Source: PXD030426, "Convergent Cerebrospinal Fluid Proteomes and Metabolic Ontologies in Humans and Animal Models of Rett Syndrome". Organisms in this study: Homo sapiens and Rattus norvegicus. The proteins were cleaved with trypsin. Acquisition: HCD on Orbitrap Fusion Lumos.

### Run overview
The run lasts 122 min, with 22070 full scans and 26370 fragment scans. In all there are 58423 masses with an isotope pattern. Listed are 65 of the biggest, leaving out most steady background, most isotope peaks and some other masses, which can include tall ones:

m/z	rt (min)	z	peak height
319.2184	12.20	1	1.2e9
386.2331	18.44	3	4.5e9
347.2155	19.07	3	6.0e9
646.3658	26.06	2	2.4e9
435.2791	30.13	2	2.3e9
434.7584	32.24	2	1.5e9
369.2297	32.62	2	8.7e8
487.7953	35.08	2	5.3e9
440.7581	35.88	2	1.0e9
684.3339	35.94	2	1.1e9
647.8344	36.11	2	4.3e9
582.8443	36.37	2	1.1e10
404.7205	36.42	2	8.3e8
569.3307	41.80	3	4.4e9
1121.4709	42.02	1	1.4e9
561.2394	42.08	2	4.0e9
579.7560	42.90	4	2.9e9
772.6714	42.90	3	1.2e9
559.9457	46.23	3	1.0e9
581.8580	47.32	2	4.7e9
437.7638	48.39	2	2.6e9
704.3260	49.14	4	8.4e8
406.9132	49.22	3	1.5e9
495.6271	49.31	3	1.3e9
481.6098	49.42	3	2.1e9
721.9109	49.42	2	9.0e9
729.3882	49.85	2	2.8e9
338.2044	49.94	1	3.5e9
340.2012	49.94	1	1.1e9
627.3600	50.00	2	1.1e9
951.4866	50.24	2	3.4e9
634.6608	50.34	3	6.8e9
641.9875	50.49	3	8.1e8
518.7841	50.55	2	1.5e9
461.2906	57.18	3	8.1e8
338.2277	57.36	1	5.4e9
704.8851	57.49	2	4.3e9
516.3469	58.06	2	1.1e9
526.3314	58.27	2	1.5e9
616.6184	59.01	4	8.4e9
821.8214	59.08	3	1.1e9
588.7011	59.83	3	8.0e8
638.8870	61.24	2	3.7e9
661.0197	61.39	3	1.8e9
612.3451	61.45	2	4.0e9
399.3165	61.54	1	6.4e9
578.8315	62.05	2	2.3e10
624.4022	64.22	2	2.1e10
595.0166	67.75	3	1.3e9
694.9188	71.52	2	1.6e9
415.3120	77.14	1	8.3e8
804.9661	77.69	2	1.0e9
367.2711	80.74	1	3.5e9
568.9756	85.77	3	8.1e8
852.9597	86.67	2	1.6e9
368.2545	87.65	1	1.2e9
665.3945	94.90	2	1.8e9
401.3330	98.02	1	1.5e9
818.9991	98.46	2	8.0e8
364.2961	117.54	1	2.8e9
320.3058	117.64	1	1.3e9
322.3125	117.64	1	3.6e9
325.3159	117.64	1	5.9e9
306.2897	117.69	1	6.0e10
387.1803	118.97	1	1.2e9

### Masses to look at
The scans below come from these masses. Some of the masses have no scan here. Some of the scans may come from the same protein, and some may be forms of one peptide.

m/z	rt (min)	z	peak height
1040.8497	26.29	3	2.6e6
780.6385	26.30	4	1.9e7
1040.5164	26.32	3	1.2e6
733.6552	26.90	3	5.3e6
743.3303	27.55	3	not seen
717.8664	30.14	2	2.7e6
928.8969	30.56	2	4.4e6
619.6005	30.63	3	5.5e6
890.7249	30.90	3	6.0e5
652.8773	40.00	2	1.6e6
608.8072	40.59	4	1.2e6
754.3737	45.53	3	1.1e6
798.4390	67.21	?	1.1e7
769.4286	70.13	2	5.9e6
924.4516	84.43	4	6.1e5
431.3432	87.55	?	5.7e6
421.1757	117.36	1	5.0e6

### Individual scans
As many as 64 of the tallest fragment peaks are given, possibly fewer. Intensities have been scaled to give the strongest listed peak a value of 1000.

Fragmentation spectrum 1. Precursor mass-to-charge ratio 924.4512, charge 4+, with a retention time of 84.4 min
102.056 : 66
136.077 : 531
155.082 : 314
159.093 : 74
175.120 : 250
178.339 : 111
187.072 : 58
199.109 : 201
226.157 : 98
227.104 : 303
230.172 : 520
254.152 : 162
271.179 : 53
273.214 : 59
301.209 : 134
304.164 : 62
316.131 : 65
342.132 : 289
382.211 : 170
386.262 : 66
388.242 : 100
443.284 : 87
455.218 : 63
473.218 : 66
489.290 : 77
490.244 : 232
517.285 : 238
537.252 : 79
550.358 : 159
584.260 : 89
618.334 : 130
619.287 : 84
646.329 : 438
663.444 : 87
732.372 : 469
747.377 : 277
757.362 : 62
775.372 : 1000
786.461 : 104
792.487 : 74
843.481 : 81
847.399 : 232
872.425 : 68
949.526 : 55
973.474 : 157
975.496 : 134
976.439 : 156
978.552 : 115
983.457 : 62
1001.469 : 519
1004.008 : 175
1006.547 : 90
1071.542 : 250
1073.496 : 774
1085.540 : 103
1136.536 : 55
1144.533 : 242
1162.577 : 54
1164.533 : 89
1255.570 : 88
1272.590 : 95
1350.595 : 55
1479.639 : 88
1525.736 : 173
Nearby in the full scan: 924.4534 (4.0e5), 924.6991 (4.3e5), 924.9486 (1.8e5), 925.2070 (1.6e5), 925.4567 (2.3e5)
Candidates, best first:
1. [TMT6plex]-ASEEEPEYGEEIK[TMT6plex]GYPGVQAPEDLEWER (0.99)
Matched peaks:
102.056 : 66 <immonium E>
136.077 : 531 <immonium Y>
155.082 : 314 <internal-PG>
159.093 : 74 <immonium W>
175.120 : 250 <y(1)>
178.339 : 111 <n/a>
187.072 : 58 <internal-GE>
199.109 : 201 <internal-EP-CO>
226.157 : 98 <n/a>
227.104 : 303 <internal-EP>
230.172 : 520 <intact tag>
254.152 : 162 <internal-PGV>
271.179 : 53 <n/a>
273.214 : 59 <a(1)>
301.209 : 134 <b(1)>
304.164 : 62 <y(2)>
316.131 : 65 <internal-EW>
342.132 : 289 <internal-PED>
382.211 : 170 <internal-PGVQ>
386.262 : 66 <n/a>
388.242 : 100 <b(2)>
443.284 : 87 <n/a>
455.218 : 63 <internal-PEDL>
473.218 : 66 <y(3)-NH3>
489.290 : 77 <a(3)>
490.244 : 232 <y(3)>
517.285 : 238 <b(3)>
537.252 : 79 <y(8) 2+>
550.358 : 159 <n/a>
584.260 : 89 <internal-PEDLE>
618.334 : 130 <a(4)>
619.287 : 84 <y(4)>
646.329 : 438 <b(4)>
663.444 : 87 <n/a>
732.372 : 469 <y(5)>
747.377 : 277 <a(5)>
757.362 : 62 <b(5)-H2O>
775.372 : 1000 <b(5)>
786.461 : 104 <n/a>
792.487 : 74 <n/a>
843.481 : 81 <n/a>
847.399 : 232 <y(6)>
872.425 : 68 <b(6)>
949.526 : 55 <n/a>
973.474 : 157 <a(7)>
975.496 : 134 <b(13) 2+>
976.439 : 156 <y(7)>
978.552 : 115 <n/a>
983.457 : 62 <b(7)-H2O>
1001.469 : 519 <b(7)>
1004.008 : 175 <b(14) 2+>
1006.547 : 90 <n/a>
1071.542 : 250 <n/a>
1073.496 : 774 <y(8)>
1085.540 : 103 <b(15) 2+>
1136.536 : 55 <a(8)>
1144.533 : 242 <y(9)>
1162.577 : 54 <b(17) 2+>
1164.533 : 89 <b(8)>
1255.570 : 88 <y(10)-NH3>
1272.590 : 95 <y(10)>
1350.595 : 55 <b(10)>
1479.639 : 88 <b(11)>
1525.736 : 173 <y(13)>

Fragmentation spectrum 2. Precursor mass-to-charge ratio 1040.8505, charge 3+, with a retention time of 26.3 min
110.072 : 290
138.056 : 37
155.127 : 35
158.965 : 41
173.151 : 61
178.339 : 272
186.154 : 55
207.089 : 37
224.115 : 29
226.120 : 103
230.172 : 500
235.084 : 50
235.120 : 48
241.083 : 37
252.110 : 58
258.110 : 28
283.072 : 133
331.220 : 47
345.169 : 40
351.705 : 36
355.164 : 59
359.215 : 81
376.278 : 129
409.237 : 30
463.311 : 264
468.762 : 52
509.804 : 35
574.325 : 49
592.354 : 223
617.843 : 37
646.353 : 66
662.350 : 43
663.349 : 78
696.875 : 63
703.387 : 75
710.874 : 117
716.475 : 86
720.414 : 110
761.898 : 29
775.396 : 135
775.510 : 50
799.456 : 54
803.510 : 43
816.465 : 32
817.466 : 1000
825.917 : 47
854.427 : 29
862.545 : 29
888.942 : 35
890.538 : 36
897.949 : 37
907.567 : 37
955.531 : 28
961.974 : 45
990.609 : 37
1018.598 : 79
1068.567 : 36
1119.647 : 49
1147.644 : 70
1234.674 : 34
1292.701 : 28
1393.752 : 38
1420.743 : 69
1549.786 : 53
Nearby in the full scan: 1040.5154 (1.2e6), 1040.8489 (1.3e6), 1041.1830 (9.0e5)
Candidates, best first:
1. [TMT6plex]-EK[TMT6plex]SSQESGEETGSQENHPQESK[TMT6plex] selected as M+1 (0.99)
Matched peaks:
110.072 : 290 <immonium H>
138.056 : 37 <n/a>
155.127 : 35 <n/a>
158.965 : 41 <n/a>
173.151 : 61 <n/a>
178.339 : 272 <n/a>
186.154 : 55 <n/a>
207.089 : 37 <n/a>
224.115 : 29 <internal-NH-CO>
226.120 : 103 <internal-PQ>
230.172 : 500 <intact tag>
235.084 : 50 <n/a>
235.120 : 48 <internal-HP>
241.083 : 37 <n/a>
252.110 : 58 <internal-NH>
258.110 : 28 <internal-QE>
283.072 : 133 <n/a>
331.220 : 47 <a(1)>
345.169 : 40 <n/a>
351.705 : 36 <y(4)-H2O 2+>
355.164 : 59 <internal-PQE>
359.215 : 81 <b(1)>
376.278 : 129 <y(1)>
409.237 : 30 <y(5) 2+>
463.311 : 264 <y(2)>
468.762 : 52 <y(6)-H2O 2+>
509.804 : 35 <b(5) 2+>
574.325 : 49 <b(6) 2+>
592.354 : 223 <y(3)>
617.843 : 37 <b(7) 2+>
646.353 : 66 <b(8) 2+>
662.350 : 43 <n/a>
663.349 : 78 <n/a>
696.875 : 63 <n/a>
703.387 : 75 <y(4)-NH3>
710.874 : 117 <b(9) 2+>
716.475 : 86 <b(2)>
720.414 : 110 <y(4)>
761.898 : 29 <n/a>
775.396 : 135 <b(10) 2+>
775.510 : 50 <a(3)>
799.456 : 54 <y(5)-H2O>
803.510 : 43 <b(3)>
816.465 : 32 <n/a>
817.466 : 1000 <y(5)>
825.917 : 47 <b(11) 2+>
854.427 : 29 <b(12) 2+>
862.545 : 29 <a(4)>
888.942 : 35 <b(13)-H2O 2+>
890.538 : 36 <b(4)>
897.949 : 37 <b(13) 2+>
907.567 : 37 <n/a>
955.531 : 28 <n/a>
961.974 : 45 <b(14) 2+>
990.609 : 37 <a(5)>
1018.598 : 79 <b(5)>
1068.567 : 36 <y(7)>
1119.647 : 49 <a(6)>
1147.644 : 70 <b(6)>
1234.674 : 34 <b(7)>
1292.701 : 28 <n/a>
1393.752 : 38 <n/a>
1420.743 : 69 <b(9)>
1549.786 : 53 <b(10)>

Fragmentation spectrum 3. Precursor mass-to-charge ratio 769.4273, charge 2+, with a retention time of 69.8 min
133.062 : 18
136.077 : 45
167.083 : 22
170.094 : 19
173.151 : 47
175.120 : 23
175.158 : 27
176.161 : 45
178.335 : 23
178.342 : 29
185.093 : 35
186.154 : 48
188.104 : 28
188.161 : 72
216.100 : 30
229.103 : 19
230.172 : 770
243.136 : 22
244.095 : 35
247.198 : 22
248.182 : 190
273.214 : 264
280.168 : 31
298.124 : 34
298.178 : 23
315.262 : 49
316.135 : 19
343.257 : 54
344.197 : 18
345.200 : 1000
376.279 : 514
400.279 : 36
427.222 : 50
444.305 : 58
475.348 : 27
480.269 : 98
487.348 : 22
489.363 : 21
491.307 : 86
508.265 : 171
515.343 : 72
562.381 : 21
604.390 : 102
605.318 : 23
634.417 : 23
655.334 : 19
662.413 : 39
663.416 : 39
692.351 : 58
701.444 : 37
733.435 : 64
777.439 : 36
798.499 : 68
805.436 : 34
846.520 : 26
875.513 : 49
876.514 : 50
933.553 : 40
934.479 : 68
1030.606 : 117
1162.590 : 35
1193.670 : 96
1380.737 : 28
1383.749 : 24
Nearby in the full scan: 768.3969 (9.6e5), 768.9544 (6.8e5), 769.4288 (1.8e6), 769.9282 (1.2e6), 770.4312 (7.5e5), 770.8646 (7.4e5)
Candidates, best first:
1. [TMT6plex]-N[Deamidated]YPSLELDK[TMT6plex] (0.99)
Matched peaks:
133.062 : 18 <n/a>
136.077 : 45 <immonium Y>
167.083 : 22 <internal-PS-H2O>
170.094 : 19 <n/a>
173.151 : 47 <n/a>
175.120 : 23 <n/a>
175.158 : 27 <n/a>
176.161 : 45 <n/a>
178.335 : 23 <n/a>
178.342 : 29 <n/a>
185.093 : 35 <internal-PS>
186.154 : 48 <n/a>
188.104 : 28 <n/a>
188.161 : 72 <n/a>
216.100 : 30 <n/a>
229.103 : 19 <n/a>
230.172 : 770 <intact tag>
243.136 : 22 <internal-LE>
244.095 : 35 <n/a>
247.198 : 22 <n/a>
248.182 : 190 <n/a>
273.214 : 264 <n/a>
280.168 : 31 <internal-PSL-H2O>
298.124 : 34 <n/a>
298.178 : 23 <internal-PSL>
315.262 : 49 <n/a>
316.135 : 19 <n/a>
343.257 : 54 <n/a>
344.197 : 18 <n/a>
345.200 : 1000 <b(1)>
376.279 : 514 <y(1)>
400.279 : 36 <n/a>
427.222 : 50 <internal-PSLE>
444.305 : 58 <n/a>
475.348 : 27 <n/a>
480.269 : 98 <a(2)>
487.348 : 22 <n/a>
489.363 : 21 <n/a>
491.307 : 86 <y(2)>
508.265 : 171 <b(2)>
515.343 : 72 <n/a>
562.381 : 21 <n/a>
604.390 : 102 <y(3)>
605.318 : 23 <b(3)>
634.417 : 23 <n/a>
655.334 : 19 <internal-PSLELD>
662.413 : 39 <n/a>
663.416 : 39 <n/a>
692.351 : 58 <b(4)>
701.444 : 37 <n/a>
733.435 : 64 <y(4)>
777.439 : 36 <a(5)>
798.499 : 68 <n/a>
805.436 : 34 <b(5)>
846.520 : 26 <y(5)>
875.513 : 49 <n/a>
876.514 : 50 <n/a>
933.553 : 40 <y(6)>
934.479 : 68 <b(6)>
1030.606 : 117 <y(7)>
1162.590 : 35 <b(8)>
1193.670 : 96 <y(8)>
1380.737 : 28 <n/a>
1383.749 : 24 <n/a>

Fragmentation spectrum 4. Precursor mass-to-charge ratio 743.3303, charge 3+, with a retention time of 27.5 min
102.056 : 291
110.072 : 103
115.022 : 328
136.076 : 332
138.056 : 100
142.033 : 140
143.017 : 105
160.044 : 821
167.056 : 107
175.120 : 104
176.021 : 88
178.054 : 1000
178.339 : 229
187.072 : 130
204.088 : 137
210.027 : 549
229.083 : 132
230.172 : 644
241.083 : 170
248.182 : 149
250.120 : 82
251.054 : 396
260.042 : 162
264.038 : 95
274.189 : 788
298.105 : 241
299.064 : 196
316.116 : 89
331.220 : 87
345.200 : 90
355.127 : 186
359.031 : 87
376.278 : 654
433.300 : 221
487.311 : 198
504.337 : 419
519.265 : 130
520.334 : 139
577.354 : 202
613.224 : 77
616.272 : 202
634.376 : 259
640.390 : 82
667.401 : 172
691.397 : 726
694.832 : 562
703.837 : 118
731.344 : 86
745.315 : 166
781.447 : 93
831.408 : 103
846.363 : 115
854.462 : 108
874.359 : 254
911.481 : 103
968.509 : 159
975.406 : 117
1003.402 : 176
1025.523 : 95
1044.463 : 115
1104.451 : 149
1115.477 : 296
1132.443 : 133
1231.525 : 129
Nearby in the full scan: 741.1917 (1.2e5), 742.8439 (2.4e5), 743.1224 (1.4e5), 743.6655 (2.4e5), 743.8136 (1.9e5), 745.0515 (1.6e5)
Candidates, best first:
1. SQREDEEEEEGENYQK[TMT6plex] (0.99)
Matched peaks:
102.056 : 291 <immonium E>
110.072 : 103 <n/a>
115.022 : 328 <n/a>
136.076 : 332 <immonium Y>
138.056 : 100 <n/a>
142.033 : 140 <n/a>
143.017 : 105 <n/a>
160.044 : 821 <n/a>
167.056 : 107 <n/a>
175.120 : 104 <n/a>
176.021 : 88 <n/a>
178.054 : 1000 <n/a>
178.339 : 229 <n/a>
187.072 : 130 <n/a>
204.088 : 137 <n/a>
210.027 : 549 <n/a>
229.083 : 132 <n/a>
230.172 : 644 <intact tag>
241.083 : 170 <n/a>
248.182 : 149 <n/a>
250.120 : 82 <n/a>
251.054 : 396 <n/a>
260.042 : 162 <n/a>
264.038 : 95 <n/a>
274.189 : 788 <n/a>
298.105 : 241 <n/a>
299.064 : 196 <n/a>
316.116 : 89 <n/a>
331.220 : 87 <n/a>
345.200 : 90 <n/a>
355.127 : 186 <n/a>
359.031 : 87 <n/a>
376.278 : 654 <y(1)>
433.300 : 221 <n/a>
487.311 : 198 <y(2)-NH3>
504.337 : 419 <y(2)>
519.265 : 130 <n/a>
520.334 : 139 <n/a>
577.354 : 202 <n/a>
613.224 : 77 <n/a>
616.272 : 202 <b(5)>
634.376 : 259 <n/a>
640.390 : 82 <n/a>
667.401 : 172 <y(3)>
691.397 : 726 <n/a>
694.832 : 562 <n/a>
703.837 : 118 <n/a>
731.344 : 86 <n/a>
745.315 : 166 <b(6)>
781.447 : 93 <y(4)>
831.408 : 103 <n/a>
846.363 : 115 <a(7)>
854.462 : 108 <n/a>
874.359 : 254 <b(7)>
911.481 : 103 <n/a>
968.509 : 159 <n/a>
975.406 : 117 <a(8)>
1003.402 : 176 <b(8)>
1025.523 : 95 <n/a>
1044.463 : 115 <n/a>
1104.451 : 149 <a(9)>
1115.477 : 296 <n/a>
1132.443 : 133 <b(9)>
1231.525 : 129 <n/a>

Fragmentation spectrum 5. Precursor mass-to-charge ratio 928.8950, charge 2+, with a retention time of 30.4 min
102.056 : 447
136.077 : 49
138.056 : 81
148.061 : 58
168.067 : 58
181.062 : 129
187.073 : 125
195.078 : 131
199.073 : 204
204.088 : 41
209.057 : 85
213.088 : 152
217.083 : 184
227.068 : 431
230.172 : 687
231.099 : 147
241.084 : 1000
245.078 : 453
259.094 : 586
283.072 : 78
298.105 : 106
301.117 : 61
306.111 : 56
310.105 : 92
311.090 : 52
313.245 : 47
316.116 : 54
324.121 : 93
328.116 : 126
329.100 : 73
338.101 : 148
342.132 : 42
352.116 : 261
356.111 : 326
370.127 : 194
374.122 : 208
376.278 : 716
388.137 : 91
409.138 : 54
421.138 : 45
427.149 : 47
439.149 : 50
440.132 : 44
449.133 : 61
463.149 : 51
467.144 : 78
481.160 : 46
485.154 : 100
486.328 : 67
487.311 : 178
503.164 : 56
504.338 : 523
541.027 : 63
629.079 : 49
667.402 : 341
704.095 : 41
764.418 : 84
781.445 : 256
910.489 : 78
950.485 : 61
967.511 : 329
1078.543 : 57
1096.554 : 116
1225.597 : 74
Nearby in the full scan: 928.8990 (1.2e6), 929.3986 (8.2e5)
Against scan 4, this peptide measures about 371.19 Da lighter. Shared peaks include that scan's y(1), y(2), y(3) and y(4). Shifted by that mass: that scan's b(5) to 245.078 (b(2) here), b(6) to 374.122 (b(3) here), b(7) to 503.164 (b(4) here).
Candidates, best first:
1. EDEEEEEGENYQK[TMT6plex] (0.99)
Matched peaks:
102.056 : 447 <a(1)>
136.077 : 49 <immonium Y>
138.056 : 81 <n/a>
148.061 : 58 <n/a>
168.067 : 58 <n/a>
181.062 : 129 <n/a>
187.073 : 125 <internal-EG>
195.078 : 131 <n/a>
199.073 : 204 <n/a>
204.088 : 41 <n/a>
209.057 : 85 <n/a>
213.088 : 152 <n/a>
217.083 : 184 <a(2)>
227.068 : 431 <b(2)-H2O>
230.172 : 687 <intact tag>
231.099 : 147 <internal-EE-CO>
241.084 : 1000 <internal-EE-H2O>
245.078 : 453 <b(2)>
259.094 : 586 <internal-EE>
283.072 : 78 <n/a>
298.105 : 106 <internal-EEG-H2O>
301.117 : 61 <internal-GEN>
306.111 : 56 <n/a>
310.105 : 92 <n/a>
311.090 : 52 <n/a>
313.245 : 47 <n/a>
316.116 : 54 <internal-EEG>
324.121 : 93 <n/a>
328.116 : 126 <n/a>
329.100 : 73 <n/a>
338.101 : 148 <n/a>
342.132 : 42 <n/a>
352.116 : 261 <n/a>
356.111 : 326 <b(3)-H2O>
370.127 : 194 <internal-EEE-H2O>
374.122 : 208 <b(3)>
376.278 : 716 <y(1)>
388.137 : 91 <internal-EEE>
409.138 : 54 <n/a>
421.138 : 45 <n/a>
427.149 : 47 <n/a>
439.149 : 50 <n/a>
440.132 : 44 <n/a>
449.133 : 61 <n/a>
463.149 : 51 <n/a>
467.144 : 78 <n/a>
481.160 : 46 <n/a>
485.154 : 100 <b(4)-H2O>
486.328 : 67 <y(2)-H2O>
487.311 : 178 <y(2)-NH3>
503.164 : 56 <b(4)>
504.338 : 523 <y(2)>
541.027 : 63 <n/a>
629.079 : 49 <n/a>
667.402 : 341 <y(3)>
704.095 : 41 <n/a>
764.418 : 84 <y(4)-NH3>
781.445 : 256 <y(4)>
910.489 : 78 <y(5)>
950.485 : 61 <y(6)-NH3>
967.511 : 329 <y(6)>
1078.543 : 57 <y(7)-H2O>
1096.554 : 116 <y(7)>
1225.597 : 74 <y(8)>

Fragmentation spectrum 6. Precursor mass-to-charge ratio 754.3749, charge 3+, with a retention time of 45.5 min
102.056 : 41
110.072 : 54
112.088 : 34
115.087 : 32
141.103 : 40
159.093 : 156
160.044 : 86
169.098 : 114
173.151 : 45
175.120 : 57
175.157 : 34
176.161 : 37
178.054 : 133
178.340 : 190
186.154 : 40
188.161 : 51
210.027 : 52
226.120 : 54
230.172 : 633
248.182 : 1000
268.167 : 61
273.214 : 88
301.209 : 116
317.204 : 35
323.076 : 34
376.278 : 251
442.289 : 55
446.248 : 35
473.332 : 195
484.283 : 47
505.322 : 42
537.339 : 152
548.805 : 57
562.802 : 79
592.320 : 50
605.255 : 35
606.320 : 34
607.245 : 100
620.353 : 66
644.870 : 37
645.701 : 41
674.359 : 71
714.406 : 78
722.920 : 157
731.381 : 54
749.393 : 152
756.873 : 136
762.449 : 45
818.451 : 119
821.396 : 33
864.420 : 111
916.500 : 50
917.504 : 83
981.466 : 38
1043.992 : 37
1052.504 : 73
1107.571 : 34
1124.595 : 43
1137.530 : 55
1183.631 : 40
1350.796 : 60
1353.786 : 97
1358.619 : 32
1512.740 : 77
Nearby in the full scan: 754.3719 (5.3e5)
Candidates, best first:
1. [TMT6plex]-APRPQSEESWDEEDK[TMT6plex] (0.98)
Matched peaks:
102.056 : 41 <immonium E>
110.072 : 54 <n/a>
112.088 : 34 <immonium R-NH3>
115.087 : 32 <n/a>
141.103 : 40 <n/a>
159.093 : 156 <immonium W>
160.044 : 86 <n/a>
169.098 : 114 <n/a>
173.151 : 45 <n/a>
175.120 : 57 <n/a>
175.157 : 34 <n/a>
176.161 : 37 <n/a>
178.054 : 133 <n/a>
178.340 : 190 <n/a>
186.154 : 40 <n/a>
188.161 : 51 <n/a>
210.027 : 52 <n/a>
226.120 : 54 <n/a>
230.172 : 633 <intact tag>
248.182 : 1000 <n/a>
268.167 : 61 <n/a>
273.214 : 88 <a(1)>
301.209 : 116 <b(1)>
317.204 : 35 <b(4)-H2O 2+>
323.076 : 34 <n/a>
376.278 : 251 <y(1)>
442.289 : 55 <n/a>
446.248 : 35 <n/a>
473.332 : 195 <n/a>
484.283 : 47 <n/a>
505.322 : 42 <n/a>
537.339 : 152 <b(3)-NH3>
548.805 : 57 <n/a>
562.802 : 79 <b(8) 2+>
592.320 : 50 <n/a>
605.255 : 35 <n/a>
606.320 : 34 <b(9) 2+>
607.245 : 100 <n/a>
620.353 : 66 <y(3)>
644.870 : 37 <n/a>
645.701 : 41 <n/a>
674.359 : 71 <n/a>
714.406 : 78 <n/a>
722.920 : 157 <n/a>
731.381 : 54 <y(4)-H2O>
749.393 : 152 <y(4)>
756.873 : 136 <b(11) 2+>
762.449 : 45 <b(5)-NH3>
818.451 : 119 <n/a>
821.396 : 33 <b(12) 2+>
864.420 : 111 <y(5)>
916.500 : 50 <n/a>
917.504 : 83 <n/a>
981.466 : 38 <n/a>
1043.992 : 37 <n/a>
1052.504 : 73 <n/a>
1107.571 : 34 <b(8)-NH3>
1124.595 : 43 <b(8)>
1137.530 : 55 <y(7)>
1183.631 : 40 <n/a>
1350.796 : 60 <n/a>
1353.786 : 97 <n/a>
1358.619 : 32 <n/a>
1512.740 : 77 <b(11)>

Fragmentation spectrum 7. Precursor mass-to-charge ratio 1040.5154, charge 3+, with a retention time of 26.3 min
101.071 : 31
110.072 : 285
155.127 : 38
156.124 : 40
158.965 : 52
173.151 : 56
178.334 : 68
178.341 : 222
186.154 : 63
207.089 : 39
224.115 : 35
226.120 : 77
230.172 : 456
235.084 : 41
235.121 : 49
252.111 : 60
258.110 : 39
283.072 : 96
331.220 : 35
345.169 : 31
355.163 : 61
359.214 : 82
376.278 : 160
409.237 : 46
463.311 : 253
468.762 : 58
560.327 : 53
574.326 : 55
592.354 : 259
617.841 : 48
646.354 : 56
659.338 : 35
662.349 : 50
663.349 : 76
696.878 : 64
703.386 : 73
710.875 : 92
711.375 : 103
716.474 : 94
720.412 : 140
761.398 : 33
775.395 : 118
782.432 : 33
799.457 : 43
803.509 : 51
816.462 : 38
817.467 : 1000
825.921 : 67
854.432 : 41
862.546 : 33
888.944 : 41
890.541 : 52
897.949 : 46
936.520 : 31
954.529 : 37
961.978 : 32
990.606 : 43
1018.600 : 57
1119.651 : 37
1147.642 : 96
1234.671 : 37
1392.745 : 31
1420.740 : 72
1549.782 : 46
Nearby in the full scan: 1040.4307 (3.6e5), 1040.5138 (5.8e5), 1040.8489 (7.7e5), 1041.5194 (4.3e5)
Candidates, best first:
1. [TMT6plex]-EK[TMT6plex]SSQESGEETGSQENHPQESK[TMT6plex] (0.99)
Matched peaks:
101.071 : 31 <immonium Q>
110.072 : 285 <immonium H>
155.127 : 38 <n/a>
156.124 : 40 <n/a>
158.965 : 52 <n/a>
173.151 : 56 <n/a>
178.334 : 68 <n/a>
178.341 : 222 <n/a>
186.154 : 63 <n/a>
207.089 : 39 <n/a>
224.115 : 35 <internal-NH-CO>
226.120 : 77 <internal-PQ>
230.172 : 456 <intact tag>
235.084 : 41 <n/a>
235.121 : 49 <internal-HP>
252.111 : 60 <internal-NH>
258.110 : 39 <internal-QE>
283.072 : 96 <n/a>
331.220 : 35 <a(1)>
345.169 : 31 <n/a>
355.163 : 61 <internal-PQE>
359.214 : 82 <b(1)>
376.278 : 160 <y(1)>
409.237 : 46 <y(5) 2+>
463.311 : 253 <y(2)>
468.762 : 58 <y(6)-H2O 2+>
560.327 : 53 <n/a>
574.326 : 55 <b(6) 2+>
592.354 : 259 <y(3)>
617.841 : 48 <b(7) 2+>
646.354 : 56 <b(8) 2+>
659.338 : 35 <n/a>
662.349 : 50 <n/a>
663.349 : 76 <n/a>
696.878 : 64 <n/a>
703.386 : 73 <y(4)-NH3>
710.875 : 92 <b(9) 2+>
711.375 : 103 <b(9) 2+ M+1>
716.474 : 94 <b(2)>
720.412 : 140 <y(4)>
761.398 : 33 <n/a>
775.395 : 118 <b(10) 2+>
782.432 : 33 <n/a>
799.457 : 43 <y(5)-H2O>
803.509 : 51 <b(3)>
816.462 : 38 <n/a>
817.467 : 1000 <y(5)>
825.921 : 67 <b(11) 2+>
854.432 : 41 <b(12) 2+>
862.546 : 33 <a(4)>
888.944 : 41 <b(13)-H2O 2+>
890.541 : 52 <b(4)>
897.949 : 46 <b(13) 2+>
936.520 : 31 <y(6)-H2O>
954.529 : 37 <y(6)>
961.978 : 32 <b(14) 2+>
990.606 : 43 <a(5)>
1018.600 : 57 <b(5)>
1119.651 : 37 <a(6)>
1147.642 : 96 <b(6)>
1234.671 : 37 <b(7)>
1392.745 : 31 <a(9)>
1420.740 : 72 <b(9)>
1549.782 : 46 <b(10)>

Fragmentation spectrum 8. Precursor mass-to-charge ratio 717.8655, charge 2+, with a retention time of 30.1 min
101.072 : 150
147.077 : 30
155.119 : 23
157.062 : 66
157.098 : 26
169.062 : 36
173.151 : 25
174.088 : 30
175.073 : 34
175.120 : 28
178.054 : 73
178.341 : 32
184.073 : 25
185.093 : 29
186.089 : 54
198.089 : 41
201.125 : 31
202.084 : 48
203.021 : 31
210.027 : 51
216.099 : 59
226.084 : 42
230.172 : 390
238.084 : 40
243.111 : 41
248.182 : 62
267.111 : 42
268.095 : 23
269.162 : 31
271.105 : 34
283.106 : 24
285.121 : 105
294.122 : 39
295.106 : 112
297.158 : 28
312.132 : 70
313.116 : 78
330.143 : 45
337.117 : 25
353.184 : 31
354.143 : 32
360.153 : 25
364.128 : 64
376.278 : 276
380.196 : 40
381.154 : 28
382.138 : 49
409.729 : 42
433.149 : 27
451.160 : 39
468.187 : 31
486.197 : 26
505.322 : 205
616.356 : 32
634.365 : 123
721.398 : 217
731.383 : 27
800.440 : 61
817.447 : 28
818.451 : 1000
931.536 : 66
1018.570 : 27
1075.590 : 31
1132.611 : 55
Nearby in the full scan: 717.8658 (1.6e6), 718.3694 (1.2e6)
Candidates, best first:
1. SSQGGSLPSEEK[TMT6plex] (0.99)
Matched peaks:
101.072 : 150 <immonium Q>
147.077 : 30 <a(2)>
155.119 : 23 <n/a>
157.062 : 66 <b(2)-H2O>
157.098 : 26 <internal-PS-CO>
169.062 : 36 <n/a>
173.151 : 25 <n/a>
174.088 : 30 <n/a>
175.073 : 34 <b(2)>
175.120 : 28 <n/a>
178.054 : 73 <n/a>
178.341 : 32 <n/a>
184.073 : 25 <internal-GGS-H2O>
185.093 : 29 <internal-PS>
186.089 : 54 <internal-QG>
198.089 : 41 <internal-SQ-H2O>
201.125 : 31 <internal-SL>
202.084 : 48 <internal-GGS>
203.021 : 31 <n/a>
210.027 : 51 <n/a>
216.099 : 59 <internal-SQ>
226.084 : 42 <n/a>
230.172 : 390 <intact tag>
238.084 : 40 <n/a>
243.111 : 41 <internal-QGG>
248.182 : 62 <n/a>
267.111 : 42 <n/a>
268.095 : 23 <n/a>
269.162 : 31 <n/a>
271.105 : 34 <n/a>
283.106 : 24 <n/a>
285.121 : 105 <b(3)-H2O>
294.122 : 39 <n/a>
295.106 : 112 <n/a>
297.158 : 28 <n/a>
312.132 : 70 <n/a>
313.116 : 78 <n/a>
330.143 : 45 <internal-SQGG>
337.117 : 25 <n/a>
353.184 : 31 <n/a>
354.143 : 32 <n/a>
360.153 : 25 <b(4)>
364.128 : 64 <n/a>
376.278 : 276 <y(1)>
380.196 : 40 <n/a>
381.154 : 28 <n/a>
382.138 : 49 <n/a>
409.729 : 42 <n/a>
433.149 : 27 <n/a>
451.160 : 39 <n/a>
468.187 : 31 <n/a>
486.197 : 26 <b(6)-H2O>
505.322 : 205 <y(2)>
616.356 : 32 <y(3)-H2O>
634.365 : 123 <y(3)>
721.398 : 217 <y(4)>
731.383 : 27 <n/a>
800.440 : 61 <y(5)-H2O>
817.447 : 28 <n/a>
818.451 : 1000 <y(5)>
931.536 : 66 <y(6)>
1018.570 : 27 <y(7)>
1075.590 : 31 <y(8)>
1132.611 : 55 <y(9)>

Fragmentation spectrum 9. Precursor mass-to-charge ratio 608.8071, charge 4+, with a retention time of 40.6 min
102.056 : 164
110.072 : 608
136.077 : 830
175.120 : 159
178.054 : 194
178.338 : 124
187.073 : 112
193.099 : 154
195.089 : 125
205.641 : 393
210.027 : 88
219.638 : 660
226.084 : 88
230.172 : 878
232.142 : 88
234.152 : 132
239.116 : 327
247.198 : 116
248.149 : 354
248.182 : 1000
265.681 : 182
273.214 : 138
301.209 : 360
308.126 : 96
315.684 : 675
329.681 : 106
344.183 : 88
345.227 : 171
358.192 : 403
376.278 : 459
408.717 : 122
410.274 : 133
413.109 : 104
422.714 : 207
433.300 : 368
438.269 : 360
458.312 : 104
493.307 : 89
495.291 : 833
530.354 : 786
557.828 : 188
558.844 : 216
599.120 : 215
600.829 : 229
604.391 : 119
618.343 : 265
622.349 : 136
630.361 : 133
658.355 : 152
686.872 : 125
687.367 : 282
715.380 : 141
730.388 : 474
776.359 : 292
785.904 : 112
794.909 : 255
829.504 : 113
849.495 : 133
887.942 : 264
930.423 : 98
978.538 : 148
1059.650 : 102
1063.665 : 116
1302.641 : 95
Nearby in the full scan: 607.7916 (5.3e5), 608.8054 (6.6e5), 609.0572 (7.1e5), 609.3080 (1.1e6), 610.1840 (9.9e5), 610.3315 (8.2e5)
Candidates, best first:
1. [TMT6plex]-AHGYGEESEEERGLEPGK[TMT6plex] (0.99)
Matched peaks:
102.056 : 164 <immonium E>
110.072 : 608 <immonium H>
136.077 : 830 <immonium Y>
175.120 : 159 <n/a>
178.054 : 194 <n/a>
178.338 : 124 <n/a>
187.073 : 112 <internal-GE>
193.099 : 154 <n/a>
195.089 : 125 <internal-HG>
205.641 : 393 <n/a>
210.027 : 88 <n/a>
219.638 : 660 <b(2) 2+>
226.084 : 88 <n/a>
230.172 : 878 <intact tag>
232.142 : 88 <n/a>
234.152 : 132 <n/a>
239.116 : 327 <n/a>
247.198 : 116 <n/a>
248.149 : 354 <b(3) 2+>
248.182 : 1000 <n/a>
265.681 : 182 <y(3) 2+>
273.214 : 138 <a(1)>
301.209 : 360 <b(1)>
308.126 : 96 <n/a>
315.684 : 675 <n/a>
329.681 : 106 <b(4) 2+>
344.183 : 88 <n/a>
345.227 : 171 <n/a>
358.192 : 403 <b(5) 2+>
376.278 : 459 <y(1)>
408.717 : 122 <n/a>
410.274 : 133 <a(2)>
413.109 : 104 <n/a>
422.714 : 207 <b(6) 2+>
433.300 : 368 <y(2)>
438.269 : 360 <b(2)>
458.312 : 104 <n/a>
493.307 : 89 <y(7) 2+>
495.291 : 833 <b(3)>
530.354 : 786 <y(3)>
557.828 : 188 <y(8) 2+>
558.844 : 216 <n/a>
599.120 : 215 <n/a>
600.829 : 229 <n/a>
604.391 : 119 <n/a>
618.343 : 265 <n/a>
622.349 : 136 <y(9) 2+>
630.361 : 133 <a(4)>
658.355 : 152 <b(4)>
686.872 : 125 <y(10) 2+>
687.367 : 282 <n/a>
715.380 : 141 <b(5)>
730.388 : 474 <y(11) 2+>
776.359 : 292 <n/a>
785.904 : 112 <y(12)-H2O 2+>
794.909 : 255 <y(12) 2+>
829.504 : 113 <y(6)>
849.495 : 133 <n/a>
887.942 : 264 <y(14) 2+>
930.423 : 98 <n/a>
978.538 : 148 <n/a>
1059.650 : 102 <n/a>
1063.665 : 116 <n/a>
1302.641 : 95 <n/a>

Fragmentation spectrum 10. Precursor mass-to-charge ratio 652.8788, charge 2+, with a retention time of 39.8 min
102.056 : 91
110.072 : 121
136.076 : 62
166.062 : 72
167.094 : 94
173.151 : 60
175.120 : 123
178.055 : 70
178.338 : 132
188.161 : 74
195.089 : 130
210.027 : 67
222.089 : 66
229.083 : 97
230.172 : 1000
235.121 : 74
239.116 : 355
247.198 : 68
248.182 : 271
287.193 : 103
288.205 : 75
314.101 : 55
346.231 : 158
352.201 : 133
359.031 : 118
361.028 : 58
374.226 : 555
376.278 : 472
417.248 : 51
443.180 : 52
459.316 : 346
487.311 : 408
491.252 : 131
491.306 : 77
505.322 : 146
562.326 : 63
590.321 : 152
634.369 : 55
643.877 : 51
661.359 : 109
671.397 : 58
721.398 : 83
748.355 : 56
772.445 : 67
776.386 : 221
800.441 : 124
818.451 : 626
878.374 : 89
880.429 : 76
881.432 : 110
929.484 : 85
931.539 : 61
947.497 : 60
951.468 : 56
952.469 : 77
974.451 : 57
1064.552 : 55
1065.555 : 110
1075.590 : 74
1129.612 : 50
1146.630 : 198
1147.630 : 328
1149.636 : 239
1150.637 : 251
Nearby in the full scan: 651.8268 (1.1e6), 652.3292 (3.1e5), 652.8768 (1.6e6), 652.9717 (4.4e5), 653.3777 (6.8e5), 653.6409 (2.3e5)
Compared with scan 8, the neutral mass is about 129.97 Da lighter. The peaks in common include that scan's y(1), y(2), y(3), y(4), y(5) and y(6).
Candidates, best first:
1. [TMT6plex]-GSLPSEEK[TMT6plex] (0.99)
Matched peaks:
102.056 : 91 <immonium E>
110.072 : 121 <n/a>
136.076 : 62 <n/a>
166.062 : 72 <n/a>
167.094 : 94 <n/a>
173.151 : 60 <n/a>
175.120 : 123 <n/a>
178.055 : 70 <n/a>
178.338 : 132 <n/a>
188.161 : 74 <n/a>
195.089 : 130 <n/a>
210.027 : 67 <n/a>
222.089 : 66 <n/a>
229.083 : 97 <n/a>
230.172 : 1000 <intact tag>
235.121 : 74 <n/a>
239.116 : 355 <n/a>
247.198 : 68 <n/a>
248.182 : 271 <n/a>
287.193 : 103 <b(1)>
288.205 : 75 <n/a>
314.101 : 55 <n/a>
346.231 : 158 <a(2)>
352.201 : 133 <y(4)-H2O 2+>
359.031 : 118 <n/a>
361.028 : 58 <n/a>
374.226 : 555 <b(2)>
376.278 : 472 <y(1)>
417.248 : 51 <n/a>
443.180 : 52 <internal-PSEE>
459.316 : 346 <a(3)>
487.311 : 408 <b(3)>
491.252 : 131 <n/a>
491.306 : 77 <n/a>
505.322 : 146 <y(2)>
562.326 : 63 <n/a>
590.321 : 152 <n/a>
634.369 : 55 <y(3)>
643.877 : 51 <p-H2O 2+>
661.359 : 109 <n/a>
671.397 : 58 <b(5)>
721.398 : 83 <y(4)>
748.355 : 56 <n/a>
772.445 : 67 <a(6)>
776.386 : 221 <n/a>
800.441 : 124 <b(6)>
818.451 : 626 <y(5)>
878.374 : 89 <n/a>
880.429 : 76 <n/a>
881.432 : 110 <n/a>
929.484 : 85 <b(7)>
931.539 : 61 <y(6)>
947.497 : 60 <n/a>
951.468 : 56 <n/a>
952.469 : 77 <n/a>
974.451 : 57 <n/a>
1064.552 : 55 <n/a>
1065.555 : 110 <n/a>
1075.590 : 74 <n/a>
1129.612 : 50 <n/a>
1146.630 : 198 <n/a>
1147.630 : 328 <n/a>
1149.636 : 239 <n/a>
1150.637 : 251 <n/a>

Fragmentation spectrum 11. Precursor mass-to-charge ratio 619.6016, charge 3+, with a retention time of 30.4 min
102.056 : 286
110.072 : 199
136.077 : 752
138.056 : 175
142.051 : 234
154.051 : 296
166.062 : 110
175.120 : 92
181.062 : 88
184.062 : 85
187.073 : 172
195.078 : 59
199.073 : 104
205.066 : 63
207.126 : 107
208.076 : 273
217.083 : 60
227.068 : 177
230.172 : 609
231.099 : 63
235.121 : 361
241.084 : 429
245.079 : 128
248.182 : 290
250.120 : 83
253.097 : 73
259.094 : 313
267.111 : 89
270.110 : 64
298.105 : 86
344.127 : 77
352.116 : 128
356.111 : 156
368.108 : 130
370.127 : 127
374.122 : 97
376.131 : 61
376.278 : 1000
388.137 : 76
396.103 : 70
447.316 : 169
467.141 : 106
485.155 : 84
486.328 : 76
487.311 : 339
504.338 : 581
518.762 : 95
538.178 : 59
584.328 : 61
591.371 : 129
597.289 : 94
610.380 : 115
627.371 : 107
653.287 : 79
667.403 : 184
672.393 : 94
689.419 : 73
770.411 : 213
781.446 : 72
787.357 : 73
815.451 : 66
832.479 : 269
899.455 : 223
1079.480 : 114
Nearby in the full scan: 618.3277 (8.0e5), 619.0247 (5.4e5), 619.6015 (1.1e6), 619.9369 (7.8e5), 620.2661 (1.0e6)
Same neutral mass as scan 5, at another charge and at about the same time. Shared peaks include that scan's b(2), b(3), y(1), y(2), y(3) and y(4).
Candidates, best first:
1. EDEEEEEGENYQK[TMT6plex] (0.99)
Matched peaks:
102.056 : 286 <a(1)>
110.072 : 199 <n/a>
136.077 : 752 <immonium Y>
138.056 : 175 <n/a>
142.051 : 234 <n/a>
154.051 : 296 <n/a>
166.062 : 110 <n/a>
175.120 : 92 <n/a>
181.062 : 88 <n/a>
184.062 : 85 <n/a>
187.073 : 172 <n/a>
195.078 : 59 <n/a>
199.073 : 104 <n/a>
205.066 : 63 <n/a>
207.126 : 107 <n/a>
208.076 : 273 <n/a>
217.083 : 60 <a(2)>
227.068 : 177 <b(2)-H2O>
230.172 : 609 <intact tag>
231.099 : 63 <n/a>
235.121 : 361 <n/a>
241.084 : 429 <n/a>
245.079 : 128 <b(2)>
248.182 : 290 <n/a>
250.120 : 83 <n/a>
253.097 : 73 <n/a>
259.094 : 313 <n/a>
267.111 : 89 <n/a>
270.110 : 64 <n/a>
298.105 : 86 <n/a>
344.127 : 77 <n/a>
352.116 : 128 <n/a>
356.111 : 156 <b(3)-H2O>
368.108 : 130 <n/a>
370.127 : 127 <internal-EEE-H2O>
374.122 : 97 <b(3)>
376.131 : 61 <n/a>
376.278 : 1000 <y(1)>
388.137 : 76 <internal-EEE>
396.103 : 70 <n/a>
447.316 : 169 <n/a>
467.141 : 106 <n/a>
485.155 : 84 <b(4)-H2O>
486.328 : 76 <y(2)-H2O>
487.311 : 339 <y(2)-NH3>
504.338 : 581 <y(2)>
518.762 : 95 <n/a>
538.178 : 59 <n/a>
584.328 : 61 <n/a>
591.371 : 129 <n/a>
597.289 : 94 <n/a>
610.380 : 115 <n/a>
627.371 : 107 <n/a>
653.287 : 79 <n/a>
667.403 : 184 <y(3)>
672.393 : 94 <n/a>
689.419 : 73 <n/a>
770.411 : 213 <n/a>
781.446 : 72 <y(4)>
787.357 : 73 <n/a>
815.451 : 66 <n/a>
832.479 : 269 <n/a>
899.455 : 223 <n/a>
1079.480 : 114 <n/a>

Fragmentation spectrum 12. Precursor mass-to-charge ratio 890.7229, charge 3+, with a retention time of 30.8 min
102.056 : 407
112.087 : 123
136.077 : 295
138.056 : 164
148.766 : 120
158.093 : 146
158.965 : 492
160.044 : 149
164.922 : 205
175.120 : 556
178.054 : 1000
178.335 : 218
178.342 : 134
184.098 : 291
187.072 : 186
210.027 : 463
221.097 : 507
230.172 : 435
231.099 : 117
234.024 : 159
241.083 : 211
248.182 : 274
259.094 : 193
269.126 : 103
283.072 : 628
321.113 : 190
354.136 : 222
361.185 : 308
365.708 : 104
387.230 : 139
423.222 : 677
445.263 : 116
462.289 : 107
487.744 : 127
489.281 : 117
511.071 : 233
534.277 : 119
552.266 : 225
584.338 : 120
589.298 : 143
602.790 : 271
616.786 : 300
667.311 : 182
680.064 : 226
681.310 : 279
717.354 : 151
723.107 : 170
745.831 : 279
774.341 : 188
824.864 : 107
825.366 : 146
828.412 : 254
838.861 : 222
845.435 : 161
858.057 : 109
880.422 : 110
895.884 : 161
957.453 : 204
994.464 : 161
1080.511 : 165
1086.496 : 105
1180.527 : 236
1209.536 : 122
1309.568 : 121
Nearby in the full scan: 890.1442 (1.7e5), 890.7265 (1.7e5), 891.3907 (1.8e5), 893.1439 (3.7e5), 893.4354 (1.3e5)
Candidates, best first:
1. [TMT6plex]-SQREDEEEEEGENYQK[Succinyl]GER (0.90)
Matched peaks:
102.056 : 407 <immonium E>
112.087 : 123 <immonium R-NH3>
136.077 : 295 <immonium Y>
138.056 : 164 <n/a>
148.766 : 120 <n/a>
158.093 : 146 <y(1)-NH3>
158.965 : 492 <n/a>
160.044 : 149 <n/a>
164.922 : 205 <n/a>
175.120 : 556 <y(1)>
178.054 : 1000 <n/a>
178.335 : 218 <n/a>
178.342 : 134 <n/a>
184.098 : 291 <n/a>
187.072 : 186 <n/a>
210.027 : 463 <n/a>
221.097 : 507 <n/a>
230.172 : 435 <intact tag>
231.099 : 117 <n/a>
234.024 : 159 <n/a>
241.083 : 211 <n/a>
248.182 : 274 <n/a>
259.094 : 193 <n/a>
269.126 : 103 <n/a>
283.072 : 628 <n/a>
321.113 : 190 <n/a>
354.136 : 222 <n/a>
361.185 : 308 <y(3)>
365.708 : 104 <b(4) 2+>
387.230 : 139 <n/a>
423.222 : 677 <b(5) 2+>
445.263 : 116 <b(2)>
462.289 : 107 <n/a>
487.744 : 127 <b(6) 2+>
489.281 : 117 <n/a>
511.071 : 233 <n/a>
534.277 : 119 <n/a>
552.266 : 225 <b(7) 2+>
584.338 : 120 <b(3)-NH3>
589.298 : 143 <y(4)>
602.790 : 271 <n/a>
616.786 : 300 <b(8) 2+>
667.311 : 182 <n/a>
680.064 : 226 <n/a>
681.310 : 279 <b(9) 2+>
717.354 : 151 <y(5)>
723.107 : 170 <n/a>
745.831 : 279 <b(10) 2+>
774.341 : 188 <b(11) 2+>
824.864 : 107 <n/a>
825.366 : 146 <n/a>
828.412 : 254 <b(5)-NH3>
838.861 : 222 <b(12) 2+>
845.435 : 161 <b(5)>
858.057 : 109 <n/a>
880.422 : 110 <y(6)>
895.884 : 161 <b(13) 2+>
957.453 : 204 <b(6)-NH3>
994.464 : 161 <y(7)>
1080.511 : 165 <n/a>
1086.496 : 105 <b(7)-NH3>
1180.527 : 236 <y(9)>
1209.536 : 122 <n/a>
1309.568 : 121 <y(10)>

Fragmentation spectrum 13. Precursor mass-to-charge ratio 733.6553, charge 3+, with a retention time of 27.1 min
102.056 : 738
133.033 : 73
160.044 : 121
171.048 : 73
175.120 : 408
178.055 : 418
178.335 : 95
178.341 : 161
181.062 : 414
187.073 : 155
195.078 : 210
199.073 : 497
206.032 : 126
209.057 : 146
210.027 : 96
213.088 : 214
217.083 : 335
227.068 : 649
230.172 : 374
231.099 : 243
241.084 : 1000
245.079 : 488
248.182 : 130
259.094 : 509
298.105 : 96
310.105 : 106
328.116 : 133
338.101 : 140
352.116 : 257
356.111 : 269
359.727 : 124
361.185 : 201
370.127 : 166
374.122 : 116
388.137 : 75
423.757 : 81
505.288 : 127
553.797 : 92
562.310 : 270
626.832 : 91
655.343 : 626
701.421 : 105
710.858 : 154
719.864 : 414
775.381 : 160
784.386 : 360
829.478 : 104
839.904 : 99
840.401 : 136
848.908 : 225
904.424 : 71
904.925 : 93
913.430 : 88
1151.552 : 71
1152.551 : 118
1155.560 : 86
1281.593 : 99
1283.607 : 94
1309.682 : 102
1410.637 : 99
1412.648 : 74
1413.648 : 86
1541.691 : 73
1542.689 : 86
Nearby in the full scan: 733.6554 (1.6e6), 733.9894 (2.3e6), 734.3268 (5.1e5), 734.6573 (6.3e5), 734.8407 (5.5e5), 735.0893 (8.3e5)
Against scan 5, the neutral mass is about 342.17 Da heavier. The peaks in common include scan 5's b(2) and b(3). Shifted by that mass: scan 5's y(6) to 1309.682 (y(9) here).
Candidates, best first:
1. EDEEEEEGENYQK[TMT6plex]GER (0.99)
Matched peaks:
102.056 : 738 <a(1)>
133.033 : 73 <n/a>
160.044 : 121 <n/a>
171.048 : 73 <n/a>
175.120 : 408 <y(1)>
178.055 : 418 <n/a>
178.335 : 95 <n/a>
178.341 : 161 <n/a>
181.062 : 414 <n/a>
187.073 : 155 <internal-EG>
195.078 : 210 <n/a>
199.073 : 497 <n/a>
206.032 : 126 <n/a>
209.057 : 146 <n/a>
210.027 : 96 <n/a>
213.088 : 214 <n/a>
217.083 : 335 <a(2)>
227.068 : 649 <b(2)-H2O>
230.172 : 374 <intact tag>
231.099 : 243 <internal-EE-CO>
241.084 : 1000 <internal-EE-H2O>
245.079 : 488 <b(2)>
248.182 : 130 <n/a>
259.094 : 509 <internal-EE>
298.105 : 96 <n/a>
310.105 : 106 <n/a>
328.116 : 133 <n/a>
338.101 : 140 <n/a>
352.116 : 257 <n/a>
356.111 : 269 <b(3)-H2O>
359.727 : 124 <y(4) 2+>
361.185 : 201 <y(3)>
370.127 : 166 <internal-EEE-H2O>
374.122 : 116 <b(3)>
388.137 : 75 <internal-EEE>
423.757 : 81 <y(5) 2+>
505.288 : 127 <y(6) 2+>
553.797 : 92 <y(7)-NH3 2+>
562.310 : 270 <y(7) 2+>
626.832 : 91 <y(8) 2+>
655.343 : 626 <y(9) 2+>
701.421 : 105 <y(4)-NH3>
710.858 : 154 <y(10)-H2O 2+>
719.864 : 414 <y(10) 2+>
775.381 : 160 <y(11)-H2O 2+>
784.386 : 360 <y(11) 2+>
829.478 : 104 <y(5)-NH3>
839.904 : 99 <y(12)-H2O 2+>
840.401 : 136 <y(12)-NH3 2+>
848.908 : 225 <y(12) 2+>
904.424 : 71 <y(13)-H2O 2+>
904.925 : 93 <y(13)-NH3 2+>
913.430 : 88 <y(13) 2+>
1151.552 : 71 <n/a>
1152.551 : 118 <n/a>
1155.560 : 86 <n/a>
1281.593 : 99 <n/a>
1283.607 : 94 <n/a>
1309.682 : 102 <y(9)>
1410.637 : 99 <n/a>
1412.648 : 74 <n/a>
1413.648 : 86 <n/a>
1541.691 : 73 <n/a>
1542.689 : 86 <n/a>

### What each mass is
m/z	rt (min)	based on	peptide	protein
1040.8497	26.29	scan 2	[TMT6plex]-EK[TMT6plex]SSQESGEETGSQENHPQESK[TMT6plex] selected as M+1	CHGB
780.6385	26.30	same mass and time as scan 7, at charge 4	[TMT6plex]-EK[TMT6plex]SSQESGEETGSQENHPQESK[TMT6plex]	CHGB
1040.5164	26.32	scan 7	[TMT6plex]-EK[TMT6plex]SSQESGEETGSQENHPQESK[TMT6plex]	CHGB
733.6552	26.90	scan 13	EDEEEEEGENYQK[TMT6plex]GER	CHGB
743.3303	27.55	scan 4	SQREDEEEEEGENYQK[TMT6plex]	CHGB
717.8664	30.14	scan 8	SSQGGSLPSEEK[TMT6plex]	CHGB
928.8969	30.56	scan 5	EDEEEEEGENYQK[TMT6plex]	CHGB
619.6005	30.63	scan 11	EDEEEEEGENYQK[TMT6plex]	CHGB
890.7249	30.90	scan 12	[TMT6plex]-SQREDEEEEEGENYQK[Succinyl]GER	CHGB
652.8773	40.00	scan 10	[TMT6plex]-GSLPSEEK[TMT6plex]	CHGB
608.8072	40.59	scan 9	[TMT6plex]-AHGYGEESEEERGLEPGK[TMT6plex]	CHGB
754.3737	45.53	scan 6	[TMT6plex]-APRPQSEESWDEEDK[TMT6plex]	CHGB
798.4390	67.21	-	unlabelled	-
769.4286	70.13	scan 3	[TMT6plex]-N[Deamidated]YPSLELDK[TMT6plex]	CHGB
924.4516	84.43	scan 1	[TMT6plex]-ASEEEPEYGEEIK[TMT6plex]GYPGVQAPEDLEWER	CHGB
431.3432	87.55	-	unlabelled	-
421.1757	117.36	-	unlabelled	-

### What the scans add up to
- Scans 1, 2, 3, 4, 5, 6, 7, 8, 9, 10, 11, 12 and 13: 11 peptides of Secretogranin-1 (CHGB, P05060, Homo sapiens). These scans cover residues 160-178, 233-254, 293-304, 334-361, 372-386, 388-396 and 398-415 of its 677 residues.